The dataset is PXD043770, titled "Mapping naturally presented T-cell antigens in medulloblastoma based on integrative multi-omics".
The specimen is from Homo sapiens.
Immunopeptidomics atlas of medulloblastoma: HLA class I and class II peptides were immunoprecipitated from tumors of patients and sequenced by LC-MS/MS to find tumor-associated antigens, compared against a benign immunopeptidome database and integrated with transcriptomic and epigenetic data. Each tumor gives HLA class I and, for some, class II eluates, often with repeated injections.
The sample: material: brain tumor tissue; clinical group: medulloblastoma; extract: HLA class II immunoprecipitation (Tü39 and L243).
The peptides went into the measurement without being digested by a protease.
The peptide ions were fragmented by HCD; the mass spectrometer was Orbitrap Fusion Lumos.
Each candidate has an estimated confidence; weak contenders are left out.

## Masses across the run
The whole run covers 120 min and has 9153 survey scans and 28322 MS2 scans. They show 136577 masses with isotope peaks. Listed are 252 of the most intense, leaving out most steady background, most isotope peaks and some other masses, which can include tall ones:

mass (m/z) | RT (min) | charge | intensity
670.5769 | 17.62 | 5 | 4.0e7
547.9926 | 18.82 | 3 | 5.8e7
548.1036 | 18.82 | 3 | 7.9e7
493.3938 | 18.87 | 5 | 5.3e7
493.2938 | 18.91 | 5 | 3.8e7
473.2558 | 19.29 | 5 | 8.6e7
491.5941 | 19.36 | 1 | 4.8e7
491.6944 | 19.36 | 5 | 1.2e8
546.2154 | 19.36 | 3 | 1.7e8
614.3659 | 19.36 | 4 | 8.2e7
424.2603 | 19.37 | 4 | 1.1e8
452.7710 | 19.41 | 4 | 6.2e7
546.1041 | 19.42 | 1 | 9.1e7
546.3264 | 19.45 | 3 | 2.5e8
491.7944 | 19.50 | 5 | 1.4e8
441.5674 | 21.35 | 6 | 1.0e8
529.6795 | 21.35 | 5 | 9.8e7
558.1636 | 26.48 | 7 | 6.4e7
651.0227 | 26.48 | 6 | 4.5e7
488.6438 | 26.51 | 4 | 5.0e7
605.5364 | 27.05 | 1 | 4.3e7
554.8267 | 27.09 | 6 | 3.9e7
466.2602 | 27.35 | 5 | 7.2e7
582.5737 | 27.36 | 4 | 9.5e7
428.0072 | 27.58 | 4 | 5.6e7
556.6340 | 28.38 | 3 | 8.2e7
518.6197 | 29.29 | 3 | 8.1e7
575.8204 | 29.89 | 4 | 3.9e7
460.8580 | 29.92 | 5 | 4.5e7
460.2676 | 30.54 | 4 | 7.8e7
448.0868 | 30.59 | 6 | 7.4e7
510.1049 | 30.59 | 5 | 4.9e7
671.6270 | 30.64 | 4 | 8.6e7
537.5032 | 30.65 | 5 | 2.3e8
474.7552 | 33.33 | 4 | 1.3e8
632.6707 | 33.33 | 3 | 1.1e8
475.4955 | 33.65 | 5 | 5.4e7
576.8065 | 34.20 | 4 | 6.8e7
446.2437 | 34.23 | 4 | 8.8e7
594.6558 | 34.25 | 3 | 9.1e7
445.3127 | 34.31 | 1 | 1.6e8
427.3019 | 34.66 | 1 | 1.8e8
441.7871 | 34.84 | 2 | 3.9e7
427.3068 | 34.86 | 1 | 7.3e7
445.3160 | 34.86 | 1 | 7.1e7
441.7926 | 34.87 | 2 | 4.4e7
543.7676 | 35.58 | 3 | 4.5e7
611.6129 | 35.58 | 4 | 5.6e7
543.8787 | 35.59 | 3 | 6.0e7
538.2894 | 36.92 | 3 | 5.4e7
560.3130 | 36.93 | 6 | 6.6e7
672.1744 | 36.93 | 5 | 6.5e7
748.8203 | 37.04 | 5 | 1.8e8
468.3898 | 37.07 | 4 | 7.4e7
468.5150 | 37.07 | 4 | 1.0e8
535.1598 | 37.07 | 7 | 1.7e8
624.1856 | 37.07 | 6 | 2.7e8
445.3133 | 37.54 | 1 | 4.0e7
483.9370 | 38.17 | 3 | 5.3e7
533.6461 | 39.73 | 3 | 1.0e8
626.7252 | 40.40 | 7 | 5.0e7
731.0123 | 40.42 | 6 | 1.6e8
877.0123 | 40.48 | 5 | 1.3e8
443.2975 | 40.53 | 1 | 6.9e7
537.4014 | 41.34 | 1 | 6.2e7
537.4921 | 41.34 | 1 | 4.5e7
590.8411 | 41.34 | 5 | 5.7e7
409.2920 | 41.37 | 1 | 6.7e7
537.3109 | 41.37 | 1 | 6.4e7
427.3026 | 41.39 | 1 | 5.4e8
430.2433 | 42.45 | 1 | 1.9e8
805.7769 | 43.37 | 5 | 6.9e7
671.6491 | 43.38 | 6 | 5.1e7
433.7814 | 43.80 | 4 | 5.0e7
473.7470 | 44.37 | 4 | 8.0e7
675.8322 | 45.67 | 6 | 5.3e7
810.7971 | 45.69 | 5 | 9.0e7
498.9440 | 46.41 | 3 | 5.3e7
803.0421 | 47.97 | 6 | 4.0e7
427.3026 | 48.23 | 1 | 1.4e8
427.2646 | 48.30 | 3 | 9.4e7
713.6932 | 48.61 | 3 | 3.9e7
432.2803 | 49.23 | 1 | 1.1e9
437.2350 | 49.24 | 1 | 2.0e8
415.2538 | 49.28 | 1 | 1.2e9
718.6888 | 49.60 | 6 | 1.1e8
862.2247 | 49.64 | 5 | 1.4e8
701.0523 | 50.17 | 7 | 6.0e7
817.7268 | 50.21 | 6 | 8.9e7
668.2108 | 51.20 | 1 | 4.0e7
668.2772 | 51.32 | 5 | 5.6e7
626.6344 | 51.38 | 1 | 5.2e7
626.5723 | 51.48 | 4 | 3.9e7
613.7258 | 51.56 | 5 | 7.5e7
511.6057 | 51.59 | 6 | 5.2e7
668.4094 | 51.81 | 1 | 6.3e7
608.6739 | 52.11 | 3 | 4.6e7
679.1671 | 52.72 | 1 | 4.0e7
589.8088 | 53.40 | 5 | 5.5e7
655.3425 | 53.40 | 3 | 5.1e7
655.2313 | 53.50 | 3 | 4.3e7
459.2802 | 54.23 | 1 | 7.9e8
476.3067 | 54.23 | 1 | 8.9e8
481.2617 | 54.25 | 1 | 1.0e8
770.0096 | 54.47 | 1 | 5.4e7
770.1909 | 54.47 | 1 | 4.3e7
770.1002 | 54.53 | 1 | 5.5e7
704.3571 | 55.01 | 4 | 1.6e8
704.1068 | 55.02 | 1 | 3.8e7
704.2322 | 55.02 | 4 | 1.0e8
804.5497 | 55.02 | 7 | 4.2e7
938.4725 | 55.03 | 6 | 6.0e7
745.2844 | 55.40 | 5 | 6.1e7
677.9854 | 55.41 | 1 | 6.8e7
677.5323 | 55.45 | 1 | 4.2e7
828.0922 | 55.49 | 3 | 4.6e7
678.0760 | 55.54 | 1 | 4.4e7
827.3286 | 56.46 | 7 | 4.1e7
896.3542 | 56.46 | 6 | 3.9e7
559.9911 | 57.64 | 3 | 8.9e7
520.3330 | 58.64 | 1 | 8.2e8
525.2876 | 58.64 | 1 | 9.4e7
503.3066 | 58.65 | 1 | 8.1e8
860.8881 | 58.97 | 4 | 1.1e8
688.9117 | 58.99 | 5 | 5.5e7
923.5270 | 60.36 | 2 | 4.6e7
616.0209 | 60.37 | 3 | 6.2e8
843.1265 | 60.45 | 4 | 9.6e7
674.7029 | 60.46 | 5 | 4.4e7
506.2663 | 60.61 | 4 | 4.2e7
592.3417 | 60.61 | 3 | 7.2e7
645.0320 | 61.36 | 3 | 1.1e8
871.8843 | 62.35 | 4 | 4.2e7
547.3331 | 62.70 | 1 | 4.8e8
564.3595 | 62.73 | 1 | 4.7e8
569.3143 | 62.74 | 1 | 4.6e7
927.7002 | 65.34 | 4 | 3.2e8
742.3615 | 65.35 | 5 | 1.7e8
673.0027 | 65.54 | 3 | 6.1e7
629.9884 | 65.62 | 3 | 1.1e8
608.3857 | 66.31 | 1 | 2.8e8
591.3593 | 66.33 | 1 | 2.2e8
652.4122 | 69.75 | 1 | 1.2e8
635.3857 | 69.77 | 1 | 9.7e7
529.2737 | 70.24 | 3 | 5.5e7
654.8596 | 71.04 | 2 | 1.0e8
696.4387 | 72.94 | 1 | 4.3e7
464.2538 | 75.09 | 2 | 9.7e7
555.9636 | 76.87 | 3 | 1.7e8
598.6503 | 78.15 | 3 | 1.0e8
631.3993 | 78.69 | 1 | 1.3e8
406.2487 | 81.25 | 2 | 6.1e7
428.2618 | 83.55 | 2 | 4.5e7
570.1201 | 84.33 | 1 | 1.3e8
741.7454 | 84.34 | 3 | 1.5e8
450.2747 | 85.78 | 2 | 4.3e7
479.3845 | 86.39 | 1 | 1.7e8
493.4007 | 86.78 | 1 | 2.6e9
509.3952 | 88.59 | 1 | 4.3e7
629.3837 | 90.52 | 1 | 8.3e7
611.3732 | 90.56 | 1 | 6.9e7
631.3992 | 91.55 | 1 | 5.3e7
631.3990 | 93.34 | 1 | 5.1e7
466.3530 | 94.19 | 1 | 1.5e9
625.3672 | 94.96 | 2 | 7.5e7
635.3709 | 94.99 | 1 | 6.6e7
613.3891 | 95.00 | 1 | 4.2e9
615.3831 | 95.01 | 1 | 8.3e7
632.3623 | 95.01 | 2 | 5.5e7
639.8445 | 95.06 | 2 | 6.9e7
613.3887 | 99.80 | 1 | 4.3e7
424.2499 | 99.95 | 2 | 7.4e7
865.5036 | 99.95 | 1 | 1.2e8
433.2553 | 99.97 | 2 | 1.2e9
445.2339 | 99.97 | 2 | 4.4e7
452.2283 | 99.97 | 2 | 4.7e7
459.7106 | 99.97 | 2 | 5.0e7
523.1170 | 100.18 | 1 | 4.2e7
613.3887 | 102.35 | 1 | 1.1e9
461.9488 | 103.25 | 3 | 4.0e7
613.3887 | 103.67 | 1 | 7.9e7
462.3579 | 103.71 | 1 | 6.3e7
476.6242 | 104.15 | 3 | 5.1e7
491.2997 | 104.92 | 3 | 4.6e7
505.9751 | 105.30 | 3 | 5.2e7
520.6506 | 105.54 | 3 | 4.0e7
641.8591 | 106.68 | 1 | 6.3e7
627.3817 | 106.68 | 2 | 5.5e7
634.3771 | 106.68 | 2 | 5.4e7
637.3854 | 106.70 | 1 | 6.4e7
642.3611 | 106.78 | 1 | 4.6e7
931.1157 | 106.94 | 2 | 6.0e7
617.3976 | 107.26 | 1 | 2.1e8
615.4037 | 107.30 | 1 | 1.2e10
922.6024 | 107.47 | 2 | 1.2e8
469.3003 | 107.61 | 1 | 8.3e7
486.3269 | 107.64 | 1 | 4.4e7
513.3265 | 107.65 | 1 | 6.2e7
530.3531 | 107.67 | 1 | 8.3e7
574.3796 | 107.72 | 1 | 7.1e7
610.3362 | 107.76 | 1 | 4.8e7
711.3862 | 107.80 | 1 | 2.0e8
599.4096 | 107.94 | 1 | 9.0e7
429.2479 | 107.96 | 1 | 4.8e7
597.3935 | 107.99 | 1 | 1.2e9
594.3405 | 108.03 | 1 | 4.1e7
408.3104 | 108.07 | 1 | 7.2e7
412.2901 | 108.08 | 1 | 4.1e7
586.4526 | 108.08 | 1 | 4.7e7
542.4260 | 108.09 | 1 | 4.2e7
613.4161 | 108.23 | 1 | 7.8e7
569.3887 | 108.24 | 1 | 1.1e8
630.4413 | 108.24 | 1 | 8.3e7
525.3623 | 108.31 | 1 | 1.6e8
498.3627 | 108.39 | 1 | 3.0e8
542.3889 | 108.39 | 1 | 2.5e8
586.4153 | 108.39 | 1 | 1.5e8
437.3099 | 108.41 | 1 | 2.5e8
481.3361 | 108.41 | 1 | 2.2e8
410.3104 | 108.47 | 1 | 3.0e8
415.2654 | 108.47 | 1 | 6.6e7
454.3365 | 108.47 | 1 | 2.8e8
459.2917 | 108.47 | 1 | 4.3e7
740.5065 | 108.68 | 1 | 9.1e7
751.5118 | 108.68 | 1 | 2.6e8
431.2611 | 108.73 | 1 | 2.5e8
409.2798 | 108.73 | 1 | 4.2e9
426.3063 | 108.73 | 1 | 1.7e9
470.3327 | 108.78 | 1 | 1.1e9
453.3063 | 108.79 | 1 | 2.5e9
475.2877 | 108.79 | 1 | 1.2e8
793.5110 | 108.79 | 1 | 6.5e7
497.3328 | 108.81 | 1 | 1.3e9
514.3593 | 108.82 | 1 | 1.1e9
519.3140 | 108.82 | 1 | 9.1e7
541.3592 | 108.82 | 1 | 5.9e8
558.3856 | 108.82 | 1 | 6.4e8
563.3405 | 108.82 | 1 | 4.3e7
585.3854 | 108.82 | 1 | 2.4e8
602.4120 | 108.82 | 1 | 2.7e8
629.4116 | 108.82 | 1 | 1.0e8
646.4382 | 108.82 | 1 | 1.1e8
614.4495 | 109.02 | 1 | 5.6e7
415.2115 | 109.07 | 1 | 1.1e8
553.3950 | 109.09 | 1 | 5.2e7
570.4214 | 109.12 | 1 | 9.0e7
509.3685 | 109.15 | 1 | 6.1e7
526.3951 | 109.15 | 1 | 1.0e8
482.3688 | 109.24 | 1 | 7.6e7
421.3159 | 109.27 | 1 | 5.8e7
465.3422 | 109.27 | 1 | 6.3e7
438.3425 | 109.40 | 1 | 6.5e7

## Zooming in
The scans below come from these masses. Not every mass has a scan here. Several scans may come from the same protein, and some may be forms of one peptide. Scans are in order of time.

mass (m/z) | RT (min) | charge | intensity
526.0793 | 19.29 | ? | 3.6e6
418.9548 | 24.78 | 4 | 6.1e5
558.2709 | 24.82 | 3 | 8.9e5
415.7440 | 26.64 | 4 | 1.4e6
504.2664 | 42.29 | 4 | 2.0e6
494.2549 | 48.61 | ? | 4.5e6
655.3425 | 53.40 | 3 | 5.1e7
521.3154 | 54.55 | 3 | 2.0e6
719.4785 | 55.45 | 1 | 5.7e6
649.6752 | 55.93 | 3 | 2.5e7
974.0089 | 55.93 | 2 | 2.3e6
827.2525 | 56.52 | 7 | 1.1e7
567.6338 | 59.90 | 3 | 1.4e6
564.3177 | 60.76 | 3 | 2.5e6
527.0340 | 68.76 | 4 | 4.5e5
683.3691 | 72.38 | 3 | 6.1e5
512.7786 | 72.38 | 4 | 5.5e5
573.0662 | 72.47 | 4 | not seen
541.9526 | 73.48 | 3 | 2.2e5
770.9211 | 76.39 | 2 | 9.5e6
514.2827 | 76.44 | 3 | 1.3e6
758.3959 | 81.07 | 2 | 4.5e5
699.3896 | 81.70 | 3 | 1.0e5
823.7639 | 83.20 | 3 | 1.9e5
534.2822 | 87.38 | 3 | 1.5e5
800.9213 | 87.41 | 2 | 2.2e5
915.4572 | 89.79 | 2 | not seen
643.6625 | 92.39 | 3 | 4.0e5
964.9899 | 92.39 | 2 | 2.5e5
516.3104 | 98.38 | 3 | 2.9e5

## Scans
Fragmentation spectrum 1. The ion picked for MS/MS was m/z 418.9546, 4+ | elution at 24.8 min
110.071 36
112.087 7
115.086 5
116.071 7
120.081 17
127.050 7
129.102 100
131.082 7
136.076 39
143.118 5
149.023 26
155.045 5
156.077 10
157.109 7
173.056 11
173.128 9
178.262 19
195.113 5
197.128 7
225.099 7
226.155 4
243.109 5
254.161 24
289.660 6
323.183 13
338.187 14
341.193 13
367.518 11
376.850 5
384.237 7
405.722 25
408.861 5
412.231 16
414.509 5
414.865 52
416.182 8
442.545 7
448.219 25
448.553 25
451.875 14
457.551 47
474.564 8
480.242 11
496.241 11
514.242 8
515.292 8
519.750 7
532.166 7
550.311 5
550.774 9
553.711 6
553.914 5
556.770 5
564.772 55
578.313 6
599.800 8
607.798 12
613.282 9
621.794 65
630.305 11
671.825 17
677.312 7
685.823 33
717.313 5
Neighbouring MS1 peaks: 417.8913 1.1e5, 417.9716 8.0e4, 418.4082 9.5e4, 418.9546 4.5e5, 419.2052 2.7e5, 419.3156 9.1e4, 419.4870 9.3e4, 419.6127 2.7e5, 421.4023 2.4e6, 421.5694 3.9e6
Fragment annotation:
- imm(H), 110.071
- imm(R-NH3), 112.087
- imm(Y), 136.076
- y2-NH3+, 173.056
- int(NQ), 243.109
- b2+, 254.161
- b3-H2O+, 323.183
- b3+, 341.193
- b9+++, 376.850
- a4+, 384.237
- b4+, 412.231
- b10+++, 414.865
- b11+++, 457.551
- b8++, 496.241
- b9++, 564.772
- b10-NH3++, 613.282
- b10++, 621.794
- b11-NH3++, 677.312
- b11++, 685.823
Sequence: RPSAYMREHNQLNG
Confidence: confident
Source protein: Transmembrane glycoprotein NMB (GPNMB, Q14956)

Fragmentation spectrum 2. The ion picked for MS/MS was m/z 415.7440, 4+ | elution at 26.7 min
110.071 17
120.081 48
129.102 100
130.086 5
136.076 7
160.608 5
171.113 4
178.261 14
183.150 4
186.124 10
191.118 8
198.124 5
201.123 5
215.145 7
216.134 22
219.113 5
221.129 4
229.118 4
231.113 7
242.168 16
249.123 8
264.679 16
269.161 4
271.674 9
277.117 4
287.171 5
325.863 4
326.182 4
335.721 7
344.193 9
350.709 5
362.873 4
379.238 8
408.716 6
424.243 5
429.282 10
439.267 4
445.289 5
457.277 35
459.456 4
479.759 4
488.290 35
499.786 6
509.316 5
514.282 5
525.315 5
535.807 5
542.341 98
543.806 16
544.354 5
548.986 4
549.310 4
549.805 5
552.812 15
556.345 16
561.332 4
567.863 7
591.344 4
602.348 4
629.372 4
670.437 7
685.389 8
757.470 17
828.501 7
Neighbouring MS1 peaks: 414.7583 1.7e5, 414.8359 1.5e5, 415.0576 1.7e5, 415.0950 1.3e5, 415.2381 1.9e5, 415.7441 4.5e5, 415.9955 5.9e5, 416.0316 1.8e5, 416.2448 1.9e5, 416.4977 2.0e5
Fragment annotation:
- imm(F), 120.081
- y1-H2O+, 129.102
- y1-NH3+, 130.086
- int(GI), 171.113
- int(GK), 186.124
- int(FA-CO), 191.118
- int(SK-H2O), 198.124
- int(VE-CO), 201.123
- int(SK), 216.134
- int(FA), 219.113
- int(VE), 229.118
- int(EF-CO), 249.123
- b3-H2O+, 269.161
- y5++, 271.674
- int(EF), 277.117
- b3+, 287.171
- y9+++, 325.863
- b4-H2O+, 326.182
- y6++, 335.721
- b4+, 344.193
- y7++, 379.238
- a5+, 429.282
- b5-H2O+, 439.267
- y4+, 445.289
- b5+, 457.277
- y9++, 488.290
- y5-NH3+, 525.315
- y5+, 542.341
- y10-H2O++, 543.806
- y10++, 552.812
- b6+, 556.345
- y11++, 602.348
- y6+, 670.437
- b7+, 685.389
- y7+, 757.470
- y8+, 828.501
Sequence: TGKGIVEFASKPAARK
Confidence: confident
Source protein: Splicing factor, proline- and glutamine-rich (SFPQ, P23246)

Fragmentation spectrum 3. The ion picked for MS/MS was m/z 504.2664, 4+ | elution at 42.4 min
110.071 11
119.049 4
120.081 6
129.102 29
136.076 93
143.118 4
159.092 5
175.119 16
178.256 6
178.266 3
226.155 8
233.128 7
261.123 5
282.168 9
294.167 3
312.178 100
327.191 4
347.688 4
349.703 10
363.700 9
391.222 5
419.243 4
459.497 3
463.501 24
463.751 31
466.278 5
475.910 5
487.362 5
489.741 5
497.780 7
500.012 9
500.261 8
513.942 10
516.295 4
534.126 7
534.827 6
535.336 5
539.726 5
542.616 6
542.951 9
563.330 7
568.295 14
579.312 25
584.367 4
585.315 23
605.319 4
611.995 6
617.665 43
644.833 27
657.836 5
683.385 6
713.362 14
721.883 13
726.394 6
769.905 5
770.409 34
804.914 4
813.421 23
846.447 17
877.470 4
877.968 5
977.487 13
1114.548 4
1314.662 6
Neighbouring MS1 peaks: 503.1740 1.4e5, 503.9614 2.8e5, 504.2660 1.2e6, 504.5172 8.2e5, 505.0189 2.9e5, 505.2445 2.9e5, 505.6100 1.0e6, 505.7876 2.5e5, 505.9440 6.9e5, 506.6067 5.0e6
Fragment annotation:
- imm(H), 110.071
- imm(Y), 136.076
- y1+, 175.119
- int(PK), 226.155
- a2+, 233.128
- b2+, 261.123
- y2-H2O+, 294.167
- y2+, 312.178
- y5++, 327.191
- b6++, 363.700
- y15++++, 463.501
- y15++++ isotope, 463.751
- int(KSLH), 466.278
- y11+++, 475.910
- y8++, 497.780
- precursor-NH3++++, 500.012
- precursor-NH3++++ isotope, 500.261
- y13+++, 542.616
- y13+++ isotope, 542.951
- int(PKSLH), 563.330
- b14+++, 568.295
- y9++, 579.312
- y14+++, 585.315
- y15+++, 617.665
- y10++, 644.833
- y11++, 713.362
- b6+, 726.394
- y12++, 769.905
- y13-NH3++, 804.914
- y13++, 813.421
- y14++, 877.470
- y14++ isotope, 877.968
Sequence: YPKSLHMYANRLLDHR
Confidence: confident
Source protein: Apolipoprotein B-100 (APOB, P04114)

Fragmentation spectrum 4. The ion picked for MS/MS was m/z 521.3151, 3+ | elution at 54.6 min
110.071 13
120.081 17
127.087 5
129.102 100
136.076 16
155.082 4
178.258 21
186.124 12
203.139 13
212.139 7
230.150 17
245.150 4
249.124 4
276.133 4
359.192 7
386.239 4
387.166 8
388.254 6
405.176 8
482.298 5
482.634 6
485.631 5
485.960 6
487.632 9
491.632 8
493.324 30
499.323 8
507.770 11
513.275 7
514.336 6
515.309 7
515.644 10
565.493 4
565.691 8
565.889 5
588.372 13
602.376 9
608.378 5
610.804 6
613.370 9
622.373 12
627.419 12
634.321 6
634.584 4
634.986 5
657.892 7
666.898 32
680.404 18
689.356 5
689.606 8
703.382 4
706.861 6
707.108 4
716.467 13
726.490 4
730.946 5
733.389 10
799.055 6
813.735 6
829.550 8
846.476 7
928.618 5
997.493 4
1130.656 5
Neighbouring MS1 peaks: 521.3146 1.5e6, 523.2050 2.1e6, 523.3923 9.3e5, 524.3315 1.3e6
Fragment annotation:
- imm(F), 120.081
- y2+, 203.139
- b2-H2O+, 212.139
- b2+, 230.150
- b3+, 359.192
- int(KSLG), 386.239
- int(EFQ-H2O), 387.166
- y4+, 388.254
- int(EFQ), 405.176
- y13+++, 487.632
- precursor-H2O+++, 515.309
- precursor-NH3+++, 515.644
- y6+, 588.372
- y11++, 602.376
- b5+, 634.321
- y12-H2O++, 657.892
- y12++, 666.898
- b12++, 680.404
- y7+, 716.467
- y13++, 730.946
- b6+, 733.389
- y8+, 829.550
- b7+, 846.476
- y9+, 928.618
Sequence: TKEFQVLKSLGKLA
Confidence: confident
Source protein: Beta-galactoside alpha-2,6-sialyltransferase 1 (ST6GAL1, P15907)

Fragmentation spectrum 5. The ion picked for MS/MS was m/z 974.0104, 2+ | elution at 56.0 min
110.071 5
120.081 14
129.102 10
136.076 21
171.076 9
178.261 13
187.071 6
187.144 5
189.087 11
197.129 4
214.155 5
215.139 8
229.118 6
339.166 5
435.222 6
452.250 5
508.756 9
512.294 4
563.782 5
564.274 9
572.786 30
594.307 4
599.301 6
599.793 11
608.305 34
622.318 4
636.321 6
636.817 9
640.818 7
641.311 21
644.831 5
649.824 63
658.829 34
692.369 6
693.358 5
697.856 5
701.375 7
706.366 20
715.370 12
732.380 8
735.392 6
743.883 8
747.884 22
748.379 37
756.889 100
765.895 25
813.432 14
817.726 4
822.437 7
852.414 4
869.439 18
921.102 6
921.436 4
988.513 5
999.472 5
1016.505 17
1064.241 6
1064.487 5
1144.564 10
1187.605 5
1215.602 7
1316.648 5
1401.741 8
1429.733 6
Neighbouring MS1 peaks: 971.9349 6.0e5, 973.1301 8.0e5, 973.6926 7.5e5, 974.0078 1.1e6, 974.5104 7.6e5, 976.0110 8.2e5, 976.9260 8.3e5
Fragment annotation:
- imm(H), 110.071
- imm(F), 120.081
- imm(Y), 136.076
- y2-H2O+, 187.071
- int(TI-CO), 187.144
- int(TI-H2O), 197.129
- a2+, 214.155
- int(TI), 215.139
- int(VE), 229.118
- b3-NH3+, 339.166
- b8++, 508.756
- b4+, 512.294
- b9-H2O++, 563.782
- b9-NH3++, 564.274
- b9++, 572.786
- b10-H2O++, 599.301
- b10-NH3++, 599.793
- b10++, 608.305
- b11-H2O++, 649.824
- b11++, 658.829
- b12-H2O++, 706.366
- b12++, 715.370
- b6+, 732.380
- b13-H2O++, 756.889
- b13++, 765.895
- b14-H2O++, 813.432
- b14++, 822.437
- b7-NH3+, 852.414
- b7+, 869.439
- a8+, 988.513
- b8-NH3+, 999.472
- b8+, 1016.505
- b9+, 1144.564
- a10+, 1187.605
- b10+, 1215.602
- b11+, 1316.648
- a12+, 1401.741
- b12+, 1429.733
Sequence: QINRYGHFQATITIVEG
Confidence: confident
Source protein: Transmembrane glycoprotein NMB (GPNMB, Q14956)

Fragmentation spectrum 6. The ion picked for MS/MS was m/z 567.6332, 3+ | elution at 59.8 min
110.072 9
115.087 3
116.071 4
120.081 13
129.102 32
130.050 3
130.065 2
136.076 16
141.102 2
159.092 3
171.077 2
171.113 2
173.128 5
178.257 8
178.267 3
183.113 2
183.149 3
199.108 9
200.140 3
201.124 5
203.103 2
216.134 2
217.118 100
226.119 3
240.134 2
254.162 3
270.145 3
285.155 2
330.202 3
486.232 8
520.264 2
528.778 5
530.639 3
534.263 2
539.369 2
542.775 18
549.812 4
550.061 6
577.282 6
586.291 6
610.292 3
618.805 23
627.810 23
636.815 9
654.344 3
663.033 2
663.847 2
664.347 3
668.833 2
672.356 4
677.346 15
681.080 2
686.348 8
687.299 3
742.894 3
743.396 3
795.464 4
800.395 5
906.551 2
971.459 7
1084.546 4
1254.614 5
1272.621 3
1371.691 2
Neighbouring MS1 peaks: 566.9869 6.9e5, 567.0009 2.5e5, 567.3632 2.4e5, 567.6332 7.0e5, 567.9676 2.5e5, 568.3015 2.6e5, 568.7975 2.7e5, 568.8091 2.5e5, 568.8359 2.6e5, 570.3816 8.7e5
Fragment annotation:
- imm(H), 110.072
- imm(Y), 136.076
- int(LG), 171.113
- int(LS-CO), 173.128
- int(LS-H2O), 183.113
- y2-H2O+, 199.108
- int(LS), 201.124
- y2+, 217.118
- b2-H2O+, 240.134
- int(LGN), 285.155
- y3+, 330.202
- b8++, 486.232
- b9-NH3++, 534.263
- b9++, 542.775
- b10-H2O++, 577.282
- b10++, 586.291
- b11-H2O++, 627.810
- b11++, 636.815
- b12-H2O++, 677.346
- b12++, 686.348
- b13++, 742.894
- b13++ isotope, 743.396
- b6+, 800.395
- b8+, 971.459
- b9+, 1084.546
- b11-H2O+, 1254.614
- b11+, 1272.621
- b12+, 1371.691
Sequence: KEHEYLGNLSTVLPT
Confidence: confident
Source protein: Reticulon-4 (RTN4, Q9NQC3)

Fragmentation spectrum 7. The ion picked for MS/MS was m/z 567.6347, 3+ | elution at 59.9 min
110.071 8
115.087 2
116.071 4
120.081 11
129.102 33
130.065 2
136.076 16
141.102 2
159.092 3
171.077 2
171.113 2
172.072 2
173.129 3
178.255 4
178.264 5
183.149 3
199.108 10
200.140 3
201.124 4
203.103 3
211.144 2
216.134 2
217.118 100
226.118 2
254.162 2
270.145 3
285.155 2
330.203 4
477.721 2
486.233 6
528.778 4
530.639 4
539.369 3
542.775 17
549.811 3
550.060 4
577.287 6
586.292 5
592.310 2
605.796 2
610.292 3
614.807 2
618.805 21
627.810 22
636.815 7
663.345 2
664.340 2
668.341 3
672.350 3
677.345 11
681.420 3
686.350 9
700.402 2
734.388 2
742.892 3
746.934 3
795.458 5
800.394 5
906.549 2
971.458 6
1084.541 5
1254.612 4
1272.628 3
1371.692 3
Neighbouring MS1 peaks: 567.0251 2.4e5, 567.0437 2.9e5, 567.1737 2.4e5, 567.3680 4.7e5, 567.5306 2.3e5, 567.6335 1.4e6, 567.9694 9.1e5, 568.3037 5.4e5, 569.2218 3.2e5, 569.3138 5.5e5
Same precursor as scan 6 and at about the same time. The peaks in common include that scan's b10++, b11+, b11++, b12+, b12++, b13++, y2+ and y3+.
Fragment annotation:
- imm(H), 110.071
- imm(Y), 136.076
- int(LG), 171.113
- int(GN), 172.072
- int(LS-CO), 173.129
- int(LP-CO), 183.149
- y2-H2O+, 199.108
- int(LS), 201.124
- int(LP), 211.144
- y2+, 217.118
- int(LGN), 285.155
- y3+, 330.203
- b8-NH3++, 477.721
- b8++, 486.233
- b9++, 542.775
- b10-H2O++, 577.287
- b10++, 586.292
- b11-H2O++, 627.810
- b11++, 636.815
- b12-H2O++, 677.345
- b12++, 686.350
- b13++, 742.892
- b6+, 800.394
- b8+, 971.458
- b9+, 1084.541
- b11-H2O+, 1254.612
- b11+, 1272.628
- b12+, 1371.692
Sequence: KEHEYLGNLSTVLPT
Confidence: confident
Source protein: Reticulon-4 (RTN4, Q9NQC3)

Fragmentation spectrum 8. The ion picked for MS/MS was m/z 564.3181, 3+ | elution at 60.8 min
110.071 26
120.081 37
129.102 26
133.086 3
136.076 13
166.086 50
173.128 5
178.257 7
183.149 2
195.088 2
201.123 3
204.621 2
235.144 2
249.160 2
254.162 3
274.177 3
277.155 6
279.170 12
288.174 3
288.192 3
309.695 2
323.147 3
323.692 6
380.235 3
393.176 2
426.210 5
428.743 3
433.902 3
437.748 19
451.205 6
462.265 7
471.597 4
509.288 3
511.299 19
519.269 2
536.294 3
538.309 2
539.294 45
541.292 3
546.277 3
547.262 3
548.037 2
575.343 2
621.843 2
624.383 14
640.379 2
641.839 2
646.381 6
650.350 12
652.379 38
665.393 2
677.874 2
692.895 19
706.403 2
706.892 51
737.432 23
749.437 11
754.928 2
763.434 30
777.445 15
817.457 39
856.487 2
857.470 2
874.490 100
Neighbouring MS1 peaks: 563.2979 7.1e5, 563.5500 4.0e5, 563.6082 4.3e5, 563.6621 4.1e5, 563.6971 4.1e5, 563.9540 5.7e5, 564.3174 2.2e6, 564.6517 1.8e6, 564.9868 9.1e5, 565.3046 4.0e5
Fragment annotation:
- imm(H), 110.071
- imm(F), 120.081
- y1+, 166.086
- int(PR), 254.162
- y2+, 279.170
- b5++, 288.174
- b6++, 323.692
- b7++, 380.235
- int(PRDG), 426.210
- b8-H2O++, 428.743
- b8++, 437.748
- int(PRDGI), 539.294
- b5+, 575.343
- b11++, 621.843
- b12-NH3++, 641.839
- b6+, 646.381
- b12++, 650.350
- int(PRDGIL), 652.379
- b13++, 706.892
- b14-NH3++, 754.928
- b14++, 763.434
- y14++, 777.445
- y7+, 817.457
- b8-H2O+, 856.487
- b8-NH3+, 857.470
- b8+, 874.490
Sequence: HPRAIALDPRDGILF
Confidence: confident
Source protein: Prolow-density lipoprotein receptor-related protein 1 (LRP1, Q07954)

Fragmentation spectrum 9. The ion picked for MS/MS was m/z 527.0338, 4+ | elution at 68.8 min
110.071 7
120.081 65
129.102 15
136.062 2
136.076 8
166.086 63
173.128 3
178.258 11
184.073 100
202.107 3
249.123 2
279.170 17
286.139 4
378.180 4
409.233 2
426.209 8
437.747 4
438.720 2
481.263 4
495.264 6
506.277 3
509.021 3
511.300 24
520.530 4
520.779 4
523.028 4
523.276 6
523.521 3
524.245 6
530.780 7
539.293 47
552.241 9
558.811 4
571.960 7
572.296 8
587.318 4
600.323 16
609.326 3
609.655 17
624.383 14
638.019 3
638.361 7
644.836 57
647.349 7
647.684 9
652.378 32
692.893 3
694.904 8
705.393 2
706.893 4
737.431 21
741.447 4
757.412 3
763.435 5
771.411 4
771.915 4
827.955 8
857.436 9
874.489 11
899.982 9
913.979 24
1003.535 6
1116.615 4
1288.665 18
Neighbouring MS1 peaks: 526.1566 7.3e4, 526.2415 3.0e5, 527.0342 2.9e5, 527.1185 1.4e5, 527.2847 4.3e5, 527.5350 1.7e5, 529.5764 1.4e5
Against scan 8, this peptide measures about 414.17 Da heavier. Recurring here: that scan's y1+ and y2+. Shifted by that mass, divided by the ion's charge: scan 8's b5++ to 495.264 (b9++ here), b6++ to 530.780 (b10++ here), b7++ to 587.318 (b11++ here), b8+ to 1288.665 (b12+ here), b8++ to 644.836 (b12++ here).
Fragment annotation:
- imm(H), 110.071
- imm(F), 120.081
- y1+, 166.086
- y2+, 279.170
- b3+, 286.139
- y7++, 409.233
- int(PRDG), 426.209
- b8++, 438.720
- b9++, 495.264
- a5+, 524.245
- b10++, 530.780
- int(PRDGI), 539.293
- b5+, 552.241
- y10++, 558.811
- b16+++, 571.960
- b16+++ isotope, 572.296
- b11++, 587.318
- b17+++, 609.655
- b12++, 644.836
- b18+++, 647.349
- b18+++ isotope, 647.684
- int(PRDGIL), 652.378
- b14++, 771.411
- b14++ isotope, 771.915
- b16++, 857.436
- b17++, 913.979
- b12+, 1288.665
Sequence: GDIEHPRAIALDPRDGILF
Confidence: confident
Source protein: Prolow-density lipoprotein receptor-related protein 1 (LRP1, Q07954)

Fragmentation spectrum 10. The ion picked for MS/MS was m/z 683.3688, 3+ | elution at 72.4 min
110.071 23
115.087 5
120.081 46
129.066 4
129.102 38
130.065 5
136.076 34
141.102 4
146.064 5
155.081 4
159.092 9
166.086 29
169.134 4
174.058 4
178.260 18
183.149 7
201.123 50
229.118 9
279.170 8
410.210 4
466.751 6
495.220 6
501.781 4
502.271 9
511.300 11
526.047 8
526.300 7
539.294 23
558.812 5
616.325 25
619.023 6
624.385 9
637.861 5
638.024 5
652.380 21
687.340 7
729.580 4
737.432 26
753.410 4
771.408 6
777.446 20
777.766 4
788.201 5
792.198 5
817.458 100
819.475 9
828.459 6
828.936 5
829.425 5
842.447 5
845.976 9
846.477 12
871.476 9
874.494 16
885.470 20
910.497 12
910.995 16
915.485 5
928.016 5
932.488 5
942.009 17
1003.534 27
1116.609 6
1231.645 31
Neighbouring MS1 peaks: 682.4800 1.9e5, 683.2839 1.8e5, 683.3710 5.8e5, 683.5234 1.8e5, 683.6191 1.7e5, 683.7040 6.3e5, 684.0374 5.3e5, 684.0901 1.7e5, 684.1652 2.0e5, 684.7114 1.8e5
Against scan 9, the neutral mass is about 57.02 Da lighter. Shared peaks include scan 9's y1+ and y2+. Moved by the same mass, divided by the ion's charge: that scan's b3+ to 229.118 (b2+ here), b5+ to 495.220 (b4+ here), b8++ to 410.210 (b7++ here), b9++ to 466.751 (b8++ here), b10++ to 502.271 (b9++ here).
Fragment annotation:
- imm(H), 110.071
- imm(F), 120.081
- y1+, 166.086
- a2+, 201.123
- b2+, 229.118
- y2+, 279.170
- b7++, 410.210
- b8++, 466.751
- b4+, 495.220
- b9++, 502.271
- int(PRDGI), 539.294
- b10++, 558.812
- b11++, 616.325
- int(PRDGIL), 652.380
- y14++, 777.446
- y7+, 817.458
- y15++, 845.976
- y15++ isotope, 846.477
- b16++, 885.470
- y16++, 910.497
- y16++ isotope, 910.995
- b8+, 932.488
- b17++, 942.009
- b9+, 1003.534
- b10+, 1116.609
- b11+, 1231.645
Sequence: DIEHPRAIALDPRDGILF
Confidence: confident
Source protein: Prolow-density lipoprotein receptor-related protein 1 (LRP1, Q07954)

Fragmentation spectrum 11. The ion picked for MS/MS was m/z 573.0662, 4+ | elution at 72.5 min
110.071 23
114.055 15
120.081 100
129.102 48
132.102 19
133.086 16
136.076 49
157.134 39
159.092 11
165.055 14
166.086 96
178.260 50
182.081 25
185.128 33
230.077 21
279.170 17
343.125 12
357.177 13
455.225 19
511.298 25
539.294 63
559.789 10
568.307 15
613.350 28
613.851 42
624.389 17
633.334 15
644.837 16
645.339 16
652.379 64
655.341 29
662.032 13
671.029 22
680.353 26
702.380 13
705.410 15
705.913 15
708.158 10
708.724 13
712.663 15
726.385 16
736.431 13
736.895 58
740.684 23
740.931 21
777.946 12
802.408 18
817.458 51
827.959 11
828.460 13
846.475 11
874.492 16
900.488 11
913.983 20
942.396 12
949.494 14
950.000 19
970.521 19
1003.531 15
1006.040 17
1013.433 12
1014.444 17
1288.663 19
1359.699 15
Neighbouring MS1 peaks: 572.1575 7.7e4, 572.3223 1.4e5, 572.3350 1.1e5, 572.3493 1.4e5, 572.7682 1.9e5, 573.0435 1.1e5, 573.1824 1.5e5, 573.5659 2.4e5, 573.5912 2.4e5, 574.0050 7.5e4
Against scan 9, the neutral mass is about 184.13 Da heavier. The peaks in common include scan 9's y1+ and y2+. Shifted by that mass, divided by the ion's charge: scan 9's b12++ to 736.895 (b14++ here), b16++ to 949.494 (b18++ here), b16+++ to 633.334 (b18+++ here), b17++ to 1006.040 (b19++ here), b17+++ to 671.029 (b19+++ here).
Fragment annotation:
- imm(H), 110.071
- imm(F), 120.081
- a2+, 157.134
- y1+, 166.086
- b2+, 185.128
- y2+, 279.170
- b4+, 357.177
- int(PRDGI), 539.294
- b18+++, 633.334
- int(PRDGIL), 652.379
- b19+++, 671.029
- y19+++, 702.380
- b20+++, 708.724
- b14++, 736.895
- y7+, 817.458
- b18++, 949.494
- b18++ isotope, 950.000
- b19++, 1006.040
Sequence: LAGDIEHPRAIALDPRDGILF
Confidence: probable
Source protein: Prolow-density lipoprotein receptor-related protein 1 (LRP1, Q07954)

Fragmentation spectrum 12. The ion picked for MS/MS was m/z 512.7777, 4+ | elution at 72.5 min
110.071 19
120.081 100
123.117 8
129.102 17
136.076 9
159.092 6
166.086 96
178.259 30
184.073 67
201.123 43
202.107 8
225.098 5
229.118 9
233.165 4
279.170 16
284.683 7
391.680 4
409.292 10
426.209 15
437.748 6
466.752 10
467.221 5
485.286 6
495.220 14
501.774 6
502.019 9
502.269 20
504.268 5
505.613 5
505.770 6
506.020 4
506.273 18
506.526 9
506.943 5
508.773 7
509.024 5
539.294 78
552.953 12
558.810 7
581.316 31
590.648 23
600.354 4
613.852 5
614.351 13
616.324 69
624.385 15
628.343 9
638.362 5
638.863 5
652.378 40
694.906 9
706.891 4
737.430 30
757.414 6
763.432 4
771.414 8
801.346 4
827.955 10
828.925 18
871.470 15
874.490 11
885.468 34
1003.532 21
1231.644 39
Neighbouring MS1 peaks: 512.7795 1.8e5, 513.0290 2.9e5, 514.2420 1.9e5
The same neutral mass as scan 10, in a different charge state and at about the same time. Recurring here: that scan's b9+, b9++, b10++, b11+, b11++, b16++, y1+ and y2+.
Fragment annotation:
- imm(H), 110.071
- imm(F), 120.081
- y1+, 166.086
- a2+, 201.123
- b2+, 229.118
- y2+, 279.170
- int(PRDG), 426.209
- b8++, 466.752
- a4+, 467.221
- b4+, 495.220
- b9++, 502.269
- int(PRDGI), 539.294
- b15+++, 552.953
- b10++, 558.810
- b16+++, 590.648
- b11++, 616.324
- b17+++, 628.343
- int(PRDGIL), 652.378
- b15++, 828.925
- b16++, 885.468
- b9+, 1003.532
- b11+, 1231.644
Sequence: DIEHPRAIALDPRDGILF
Confidence: confident
Source protein: Prolow-density lipoprotein receptor-related protein 1 (LRP1, Q07954)

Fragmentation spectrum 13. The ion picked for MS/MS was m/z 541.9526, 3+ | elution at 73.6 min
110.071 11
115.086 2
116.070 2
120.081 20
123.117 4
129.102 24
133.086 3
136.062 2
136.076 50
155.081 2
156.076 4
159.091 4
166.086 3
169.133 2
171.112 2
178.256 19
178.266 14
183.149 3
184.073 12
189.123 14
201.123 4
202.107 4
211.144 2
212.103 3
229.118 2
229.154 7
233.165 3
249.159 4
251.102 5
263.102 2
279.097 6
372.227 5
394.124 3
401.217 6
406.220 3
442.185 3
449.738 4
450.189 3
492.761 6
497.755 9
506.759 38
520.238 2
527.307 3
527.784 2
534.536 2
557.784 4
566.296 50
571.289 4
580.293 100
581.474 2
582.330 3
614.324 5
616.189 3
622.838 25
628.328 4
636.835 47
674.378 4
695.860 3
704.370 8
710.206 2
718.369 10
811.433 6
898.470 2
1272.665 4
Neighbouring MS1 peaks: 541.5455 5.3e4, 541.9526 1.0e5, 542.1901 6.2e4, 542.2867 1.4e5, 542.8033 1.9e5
Fragment annotation:
- imm(H), 110.071
- imm(F), 120.081
- imm(Y), 136.076
- imm(W), 159.091
- y2-H2O+, 171.112
- y2+, 189.123
- b6++, 406.220
- b7++, 449.738
- b8-H2O++, 497.755
- b8++, 506.759
- b4+, 527.307
- b9-H2O++, 571.289
- b9++, 580.293
- b10-NH3++, 628.328
- b10++, 636.835
- b5+, 674.378
- b11++, 718.369
- b6+, 811.433
- b7+, 898.470
- b10+, 1272.665
Sequence: ARLWFHSNFLYIG
Confidence: confident
Source protein: Leukocyte surface antigen CD53 (CD53, P19397)

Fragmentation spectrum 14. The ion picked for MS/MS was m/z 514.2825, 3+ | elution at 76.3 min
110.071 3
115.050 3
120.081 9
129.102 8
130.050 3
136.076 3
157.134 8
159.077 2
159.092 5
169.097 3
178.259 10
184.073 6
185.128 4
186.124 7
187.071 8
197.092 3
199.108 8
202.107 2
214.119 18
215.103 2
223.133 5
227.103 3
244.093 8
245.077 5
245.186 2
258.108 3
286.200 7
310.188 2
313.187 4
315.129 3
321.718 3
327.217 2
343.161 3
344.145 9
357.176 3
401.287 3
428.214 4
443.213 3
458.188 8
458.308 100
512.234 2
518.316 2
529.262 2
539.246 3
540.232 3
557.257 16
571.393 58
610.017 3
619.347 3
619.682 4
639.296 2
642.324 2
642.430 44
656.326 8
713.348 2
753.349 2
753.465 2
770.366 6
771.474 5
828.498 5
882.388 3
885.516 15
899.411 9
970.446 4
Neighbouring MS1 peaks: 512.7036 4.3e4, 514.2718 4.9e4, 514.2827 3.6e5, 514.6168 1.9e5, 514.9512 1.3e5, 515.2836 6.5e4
Fragment annotation:
- int(GG), 115.050
- int(AL-CO), 157.134
- int(GE-CO), 159.077
- int(AL), 185.128
- a2+, 186.124
- int(GE), 187.071
- b2-NH3+, 197.092
- b2+, 214.119
- int(VD), 215.103
- int(GGE), 244.093
- int(DE), 245.077
- y2+, 245.186
- int(GEA), 258.108
- y5++, 286.200
- b3+, 313.187
- int(GGEA), 315.129
- y6++, 321.718
- int(LGR), 327.217
- int(EVGG), 343.161
- int(VDE), 344.145
- y3+, 401.287
- b4+, 428.214
- int(VDEV), 443.213
- int(NVDE), 458.188
- y4+, 458.308
- a5+, 529.262
- b5-H2O+, 539.246
- b5-NH3+, 540.232
- b5+, 557.257
- y5+, 571.393
- b6-NH3+, 639.296
- y6+, 642.430
- b6+, 656.326
- b7+, 713.348
- b8-NH3+, 753.349
- y7-H2O+, 753.465
- b8+, 770.366
- y7+, 771.474
- y8+, 828.498
- b9-NH3+, 882.388
- y9+, 885.516
- b9+, 899.411
- b10+, 970.446
Sequence: VNVDEVGGEALGRLL
Confidence: confident
Source protein: Hemoglobin subunit beta (HBB, P68871) (or a close relative)

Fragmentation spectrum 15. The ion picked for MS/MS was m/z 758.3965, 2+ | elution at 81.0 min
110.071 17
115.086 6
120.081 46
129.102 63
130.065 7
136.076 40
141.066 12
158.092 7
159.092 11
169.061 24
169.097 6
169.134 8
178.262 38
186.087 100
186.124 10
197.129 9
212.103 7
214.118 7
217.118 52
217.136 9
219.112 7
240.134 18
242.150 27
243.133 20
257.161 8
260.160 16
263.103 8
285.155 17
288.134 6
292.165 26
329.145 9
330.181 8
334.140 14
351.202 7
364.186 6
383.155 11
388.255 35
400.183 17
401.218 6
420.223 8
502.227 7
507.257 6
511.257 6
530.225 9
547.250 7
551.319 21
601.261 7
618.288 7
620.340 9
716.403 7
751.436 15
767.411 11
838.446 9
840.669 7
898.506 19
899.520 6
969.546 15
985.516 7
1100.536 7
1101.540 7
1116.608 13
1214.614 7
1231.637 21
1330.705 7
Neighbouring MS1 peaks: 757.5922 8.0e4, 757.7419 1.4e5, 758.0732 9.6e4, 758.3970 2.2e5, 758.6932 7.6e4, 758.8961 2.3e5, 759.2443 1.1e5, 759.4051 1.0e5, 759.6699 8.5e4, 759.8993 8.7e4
Fragment annotation:
- imm(F), 120.081
- imm(Y), 136.076
- a2+, 158.092
- b2-NH3+, 169.061
- b2+, 186.087
- int(NV-CO), 186.124
- int(NV), 214.118
- int(FA), 219.112
- y2-H2O+, 242.150
- y2-NH3+, 243.133
- a3+, 257.161
- y2+, 260.160
- int(DF), 263.103
- b3+, 285.155
- int(YK), 292.165
- int(NVD), 329.145
- int(DFA), 334.140
- int(SLY), 364.186
- b4-NH3+, 383.155
- y3+, 388.255
- b4+, 400.183
- int(YKQ), 420.223
- int(FSLY), 511.257
- b5-NH3+, 530.225
- b5+, 547.250
- y4+, 551.319
- b6-NH3+, 601.261
- b6+, 618.288
- y6+, 751.436
- y7+, 898.506
- y8+, 969.546
- y9+, 1116.608
- y10-NH3+, 1214.614
- y10+, 1231.637
- y11+, 1330.705
Sequence: ANVDFAFSLYKQL
Confidence: confident
Source protein: Alpha-1-antichymotrypsin (SERPINA3, P01011)

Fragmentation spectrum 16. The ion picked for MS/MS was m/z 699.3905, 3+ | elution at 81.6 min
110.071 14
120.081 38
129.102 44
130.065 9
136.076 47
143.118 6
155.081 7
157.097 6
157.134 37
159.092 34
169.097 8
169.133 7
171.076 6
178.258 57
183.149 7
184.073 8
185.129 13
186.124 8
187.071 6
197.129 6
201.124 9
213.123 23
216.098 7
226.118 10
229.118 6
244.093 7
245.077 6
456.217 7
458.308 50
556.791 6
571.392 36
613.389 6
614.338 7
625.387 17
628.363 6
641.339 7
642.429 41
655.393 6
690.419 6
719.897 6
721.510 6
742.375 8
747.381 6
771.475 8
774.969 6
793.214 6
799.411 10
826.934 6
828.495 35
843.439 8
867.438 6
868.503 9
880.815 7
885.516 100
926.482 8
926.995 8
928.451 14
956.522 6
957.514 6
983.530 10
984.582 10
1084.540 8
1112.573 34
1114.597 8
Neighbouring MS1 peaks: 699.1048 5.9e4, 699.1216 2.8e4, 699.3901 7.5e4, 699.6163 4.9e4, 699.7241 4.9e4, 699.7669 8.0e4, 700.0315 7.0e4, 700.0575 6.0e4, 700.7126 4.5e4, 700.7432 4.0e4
Relative to scan 14, this peptide measures about 555.32 Da heavier. Shared peaks include scan 14's y4+, y5+, y6+, y7+, y8+ and y9+. Moved by the same mass: that scan's b3+ to 868.503 (b8+ here), b4+ to 983.530 (b9+ here), b5+ to 1112.573 (b10+ here).
Fragment annotation:
- int(VG-CO), 129.102
- int(VG), 157.097
- a2+, 157.134
- imm(W), 159.092
- b2+, 185.129
- int(GK), 186.124
- int(GE), 187.071
- int(EV-CO), 201.124
- int(EV), 229.118
- int(GGE), 244.093
- int(DE), 245.077
- y4+, 458.308
- b10++, 556.791
- y5+, 571.392
- y6+, 642.429
- b6+, 655.393
- y7+, 771.475
- y8+, 828.495
- b8+, 868.503
- y9+, 885.516
- b18++, 926.482
- y18++, 956.522
- b9+, 983.530
- y10+, 984.582
- b10+, 1112.573
Sequence: ALWGKVNVDEVGGEALGRLL
Confidence: confident
Source protein: Hemoglobin subunit beta (HBB, P68871) (or a close relative)

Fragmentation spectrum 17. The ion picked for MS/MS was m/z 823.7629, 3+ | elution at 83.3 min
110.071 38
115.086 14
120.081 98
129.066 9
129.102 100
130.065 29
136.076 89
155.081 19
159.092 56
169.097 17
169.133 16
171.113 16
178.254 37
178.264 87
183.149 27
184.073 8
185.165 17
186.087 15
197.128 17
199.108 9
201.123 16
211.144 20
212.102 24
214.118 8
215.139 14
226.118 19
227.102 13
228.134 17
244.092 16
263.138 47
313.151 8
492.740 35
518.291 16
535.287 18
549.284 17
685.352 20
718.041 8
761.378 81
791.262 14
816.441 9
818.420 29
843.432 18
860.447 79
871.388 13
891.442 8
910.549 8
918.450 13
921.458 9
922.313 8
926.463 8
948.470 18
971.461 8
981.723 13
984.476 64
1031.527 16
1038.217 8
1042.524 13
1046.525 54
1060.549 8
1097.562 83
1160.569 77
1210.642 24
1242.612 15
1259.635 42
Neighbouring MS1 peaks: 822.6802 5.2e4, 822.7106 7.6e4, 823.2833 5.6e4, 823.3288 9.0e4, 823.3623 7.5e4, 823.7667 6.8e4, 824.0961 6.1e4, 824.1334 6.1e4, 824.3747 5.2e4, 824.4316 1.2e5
Fragment annotation:
- imm(W), 159.092
- b2+, 171.113
- b3+, 228.134
- b10++, 492.740
- y4+, 518.291
- b11++, 549.284
- y6+, 761.378
- y7+, 860.447
- b10+, 984.476
- y8+, 1046.525
- b11+, 1097.562
- y9+, 1160.569
- b12+, 1210.642
- y10-NH3+, 1242.612
- y10+, 1259.635
Sequence: IGGGQKVNDDIIVNWVNETLRE
Confidence: probable
Source protein: Plastin-2 (LCP1, P13796)

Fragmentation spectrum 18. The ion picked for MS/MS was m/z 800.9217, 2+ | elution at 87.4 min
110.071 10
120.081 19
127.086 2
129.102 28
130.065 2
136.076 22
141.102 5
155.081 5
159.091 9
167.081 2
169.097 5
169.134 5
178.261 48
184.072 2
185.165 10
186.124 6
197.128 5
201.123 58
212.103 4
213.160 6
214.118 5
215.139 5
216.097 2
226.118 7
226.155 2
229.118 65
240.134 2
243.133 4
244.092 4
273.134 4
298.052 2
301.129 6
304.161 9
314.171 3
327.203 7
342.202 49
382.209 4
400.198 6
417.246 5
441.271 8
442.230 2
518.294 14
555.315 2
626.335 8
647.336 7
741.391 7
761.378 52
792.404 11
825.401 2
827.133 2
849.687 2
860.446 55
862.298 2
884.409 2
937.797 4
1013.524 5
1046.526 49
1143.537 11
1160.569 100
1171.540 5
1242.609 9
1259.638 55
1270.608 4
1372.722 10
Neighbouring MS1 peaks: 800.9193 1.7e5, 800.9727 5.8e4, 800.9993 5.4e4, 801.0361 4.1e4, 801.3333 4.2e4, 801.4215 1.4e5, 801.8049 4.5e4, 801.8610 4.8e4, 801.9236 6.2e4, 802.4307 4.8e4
Compared with scan 17, the neutral mass is about 868.44 Da lighter. Shared peaks include that scan's y4+, y6+, y7+, y8+, y9+ and y10+. Shifted by that mass: scan 17's b11+ to 229.118 (b2+ here), b12+ to 342.202 (b3+ here).
Fragment annotation:
- imm(W), 159.091
- int(IV-CO), 185.165
- int(VN-CO), 186.124
- int(TL-H2O), 197.128
- a2+, 201.123
- int(IV), 213.160
- int(VN), 214.118
- int(TL), 215.139
- int(NE-CO), 216.097
- b2+, 229.118
- int(NE), 244.092
- int(NW-CO), 273.134
- int(NW), 301.129
- y2+, 304.161
- int(IVN), 327.203
- b3+, 342.202
- int(VNW), 400.198
- y3+, 417.246
- b4+, 441.271
- y4+, 518.294
- b5+, 555.315
- y5+, 647.336
- b6+, 741.391
- y6+, 761.378
- precursor-NH3++, 792.404
- y7+, 860.446
- y8+, 1046.526
- y9-NH3+, 1143.537
- y9+, 1160.569
- y10-NH3+, 1242.609
- y10+, 1259.638
- y11+, 1372.722
Sequence: DIIVNWVNETLRE
Confidence: confident
Source protein: Plastin-2 (LCP1, P13796)

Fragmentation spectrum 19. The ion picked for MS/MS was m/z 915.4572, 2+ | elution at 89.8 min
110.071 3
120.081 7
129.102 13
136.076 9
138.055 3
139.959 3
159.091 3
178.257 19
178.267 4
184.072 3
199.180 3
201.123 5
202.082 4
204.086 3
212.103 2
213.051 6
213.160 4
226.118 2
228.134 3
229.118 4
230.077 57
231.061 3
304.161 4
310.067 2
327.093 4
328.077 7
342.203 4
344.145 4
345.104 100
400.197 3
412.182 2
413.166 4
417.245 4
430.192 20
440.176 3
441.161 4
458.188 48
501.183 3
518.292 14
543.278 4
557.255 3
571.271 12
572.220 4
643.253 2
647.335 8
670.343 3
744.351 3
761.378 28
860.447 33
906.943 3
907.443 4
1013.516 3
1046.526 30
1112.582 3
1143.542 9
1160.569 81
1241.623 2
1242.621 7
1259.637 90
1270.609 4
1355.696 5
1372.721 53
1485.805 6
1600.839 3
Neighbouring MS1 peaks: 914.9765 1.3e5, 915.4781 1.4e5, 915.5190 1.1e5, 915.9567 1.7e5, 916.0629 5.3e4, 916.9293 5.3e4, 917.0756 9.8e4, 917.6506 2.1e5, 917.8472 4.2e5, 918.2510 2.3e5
Against scan 18, this peptide measures about 229.07 Da heavier. The peaks in common include scan 18's y4+, y5+, y6+, y7+, y8+, y9+, y10+ and y11+. Shifted by that mass: that scan's b2+ to 458.188 (b4+ here), b3+ to 571.271 (b5+ here), b4+ to 670.343 (b6+ here).
Fragment annotation:
- imm(W), 159.091
- int(DI-CO), 201.123
- a2+, 202.082
- b2-NH3+, 213.051
- int(IV), 213.160
- int(DI), 229.118
- b2+, 230.077
- int(DD), 231.061
- y2+, 304.161
- b3-H2O+, 327.093
- b3-NH3+, 328.077
- int(DII), 342.203
- int(DDI), 344.145
- b3+, 345.104
- int(VNW), 400.197
- y3+, 417.245
- a4+, 430.192
- b4-H2O+, 440.176
- b4-NH3+, 441.161
- b4+, 458.188
- y4+, 518.292
- a5+, 543.278
- b5+, 571.271
- y5+, 647.335
- b6+, 670.343
- y6-NH3+, 744.351
- y6+, 761.378
- y7+, 860.447
- precursor-NH3++, 906.943
- precursor-NH3++ isotope, 907.443
- y8+, 1046.526
- y9-NH3+, 1143.542
- y9+, 1160.569
- y10-H2O+, 1241.623
- y10-NH3+, 1242.621
- y10+, 1259.637
- y11-NH3+, 1355.696
- y11+, 1372.721
- y12+, 1485.805
- y13+, 1600.839
Sequence: NDDIIVNWVNETLRE
Confidence: confident
Source protein: Plastin-2 (LCP1, P13796)

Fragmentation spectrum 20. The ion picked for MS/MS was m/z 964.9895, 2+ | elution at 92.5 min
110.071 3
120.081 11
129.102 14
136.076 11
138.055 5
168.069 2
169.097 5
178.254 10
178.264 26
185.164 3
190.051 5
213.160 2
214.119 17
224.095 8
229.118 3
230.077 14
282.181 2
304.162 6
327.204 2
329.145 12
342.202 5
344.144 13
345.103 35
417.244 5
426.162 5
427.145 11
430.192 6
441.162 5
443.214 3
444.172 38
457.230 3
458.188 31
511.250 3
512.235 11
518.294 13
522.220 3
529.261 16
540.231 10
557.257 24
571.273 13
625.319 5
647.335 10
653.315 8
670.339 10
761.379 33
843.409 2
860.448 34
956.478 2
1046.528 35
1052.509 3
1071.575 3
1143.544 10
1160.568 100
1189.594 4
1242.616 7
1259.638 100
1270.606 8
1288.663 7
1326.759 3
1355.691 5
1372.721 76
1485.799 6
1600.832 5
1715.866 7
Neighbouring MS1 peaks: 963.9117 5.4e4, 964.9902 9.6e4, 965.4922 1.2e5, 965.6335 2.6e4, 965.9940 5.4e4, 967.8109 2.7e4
Compared with scan 19, the neutral mass is about 99.06 Da heavier. Recurring here: that scan's y6+, y7+, y8+, y9+, y10+, y11+, y12+ and y13+. Shifted by that mass: scan 19's b2+ to 329.145 (b3+ here), b3+ to 444.172 (b4+ here), b4+ to 557.257 (b5+ here), b5+ to 670.339 (b6+ here).
Fragment annotation:
- int(IV-CO), 185.164
- int(IV), 213.160
- b2+, 214.119
- int(DI), 229.118
- int(ND), 230.077
- y2+, 304.162
- int(IVN), 327.204
- b3+, 329.145
- int(DII), 342.202
- int(DDI), 344.144
- int(NDD), 345.103
- y3+, 417.244
- b4-H2O+, 426.162
- b4-NH3+, 427.145
- b4+, 444.172
- int(DDII), 457.230
- int(NDDI), 458.188
- y4+, 518.294
- a5+, 529.261
- b5-NH3+, 540.231
- b5+, 557.257
- y5+, 647.335
- b6-NH3+, 653.315
- b6+, 670.339
- y6+, 761.379
- y7+, 860.448
- precursor-NH3++, 956.478
- y8+, 1046.528
- b9-NH3+, 1052.509
- y9-NH3+, 1143.544
- y9+, 1160.568
- y10-NH3+, 1242.616
- y10+, 1259.638
- y11-NH3+, 1355.691
- y11+, 1372.721
- y12+, 1485.799
- y13+, 1600.832
- y14+, 1715.866
Sequence: VNDDIIVNWVNETLRE
Confidence: confident
Source protein: Plastin-2 (LCP1, P13796)

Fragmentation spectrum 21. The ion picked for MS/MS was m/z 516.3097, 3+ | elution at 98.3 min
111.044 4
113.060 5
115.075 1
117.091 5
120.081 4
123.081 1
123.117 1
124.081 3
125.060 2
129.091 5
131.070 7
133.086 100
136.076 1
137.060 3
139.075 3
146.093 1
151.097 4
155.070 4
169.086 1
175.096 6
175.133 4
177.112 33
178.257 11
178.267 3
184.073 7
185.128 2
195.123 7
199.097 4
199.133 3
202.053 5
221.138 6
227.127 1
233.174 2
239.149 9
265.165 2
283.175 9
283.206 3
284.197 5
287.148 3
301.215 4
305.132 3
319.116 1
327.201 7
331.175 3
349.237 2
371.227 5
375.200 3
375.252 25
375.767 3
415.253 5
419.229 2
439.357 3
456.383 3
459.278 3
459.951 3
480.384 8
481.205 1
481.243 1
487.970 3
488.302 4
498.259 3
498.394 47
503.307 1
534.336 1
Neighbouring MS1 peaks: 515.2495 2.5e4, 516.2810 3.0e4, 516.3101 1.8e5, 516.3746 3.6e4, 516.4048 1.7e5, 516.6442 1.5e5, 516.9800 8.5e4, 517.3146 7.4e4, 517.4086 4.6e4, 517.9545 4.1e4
Fragment annotation: nothing assigned
Sequence: none found

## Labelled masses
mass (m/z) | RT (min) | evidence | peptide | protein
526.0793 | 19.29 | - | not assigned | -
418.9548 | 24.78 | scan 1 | RPSAYMREHNQLNG | GPNMB
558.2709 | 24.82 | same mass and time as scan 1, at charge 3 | RPSAYMREHNQLNG | GPNMB
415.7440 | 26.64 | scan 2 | TGKGIVEFASKPAARK | SFPQ
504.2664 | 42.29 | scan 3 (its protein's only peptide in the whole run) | YPKSLHMYANRLLDHR | APOB (rests on one peptide)
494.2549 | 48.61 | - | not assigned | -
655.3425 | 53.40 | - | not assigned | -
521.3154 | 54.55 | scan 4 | TKEFQVLKSLGKLA | ST6GAL1
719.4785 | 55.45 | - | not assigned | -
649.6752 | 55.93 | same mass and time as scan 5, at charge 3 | QINRYGHFQATITIVEG | GPNMB
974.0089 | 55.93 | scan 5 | QINRYGHFQATITIVEG | GPNMB
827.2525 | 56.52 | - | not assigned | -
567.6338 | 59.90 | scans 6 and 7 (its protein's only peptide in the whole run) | KEHEYLGNLSTVLPT | RTN4 (rests on one peptide)
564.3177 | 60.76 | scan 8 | HPRAIALDPRDGILF | LRP1
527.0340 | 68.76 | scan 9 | GDIEHPRAIALDPRDGILF | LRP1
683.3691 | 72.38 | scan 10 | DIEHPRAIALDPRDGILF | LRP1
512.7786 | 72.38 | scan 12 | DIEHPRAIALDPRDGILF | LRP1
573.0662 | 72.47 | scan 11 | LAGDIEHPRAIALDPRDGILF | LRP1
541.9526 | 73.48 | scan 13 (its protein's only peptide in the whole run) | ARLWFHSNFLYIG | CD53 (rests on one peptide)
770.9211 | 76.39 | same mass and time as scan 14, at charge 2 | VNVDEVGGEALGRLL | HBB (or a close relative)
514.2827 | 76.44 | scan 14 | VNVDEVGGEALGRLL | HBB (or a close relative)
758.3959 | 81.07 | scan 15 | ANVDFAFSLYKQL | SERPINA3
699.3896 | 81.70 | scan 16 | ALWGKVNVDEVGGEALGRLL | HBB (or a close relative)
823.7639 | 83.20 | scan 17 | IGGGQKVNDDIIVNWVNETLRE | LCP1
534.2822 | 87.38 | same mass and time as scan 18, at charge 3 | DIIVNWVNETLRE | LCP1
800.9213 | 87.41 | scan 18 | DIIVNWVNETLRE | LCP1
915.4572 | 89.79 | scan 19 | NDDIIVNWVNETLRE | LCP1
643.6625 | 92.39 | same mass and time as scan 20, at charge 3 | VNDDIIVNWVNETLRE | LCP1
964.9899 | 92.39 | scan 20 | VNDDIIVNWVNETLRE | LCP1
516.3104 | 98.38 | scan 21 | not assigned | -

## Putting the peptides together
- Scans 1 and 5: 2 peptides of Transmembrane glycoprotein NMB (GPNMB, Q14956). These scans cover residues 33-46 and 370-386 of its 572 residues.
- Scans 8, 9, 10, 11 and 12: 4 peptides of Prolow-density lipoprotein receptor-related protein 1 (LRP1, Q07954). These scans cover residues 1382-1402 of its 4544 residues.
- Scans 14 and 16: 2 peptides of Hemoglobin subunit beta (HBB, P68871). These scans cover residues 14-33 of its 147 residues.
- Scans 17, 18, 19 and 20: 4 peptides of Plastin-2 (LCP1, P13796). These scans cover residues 510-531 of its 627 residues.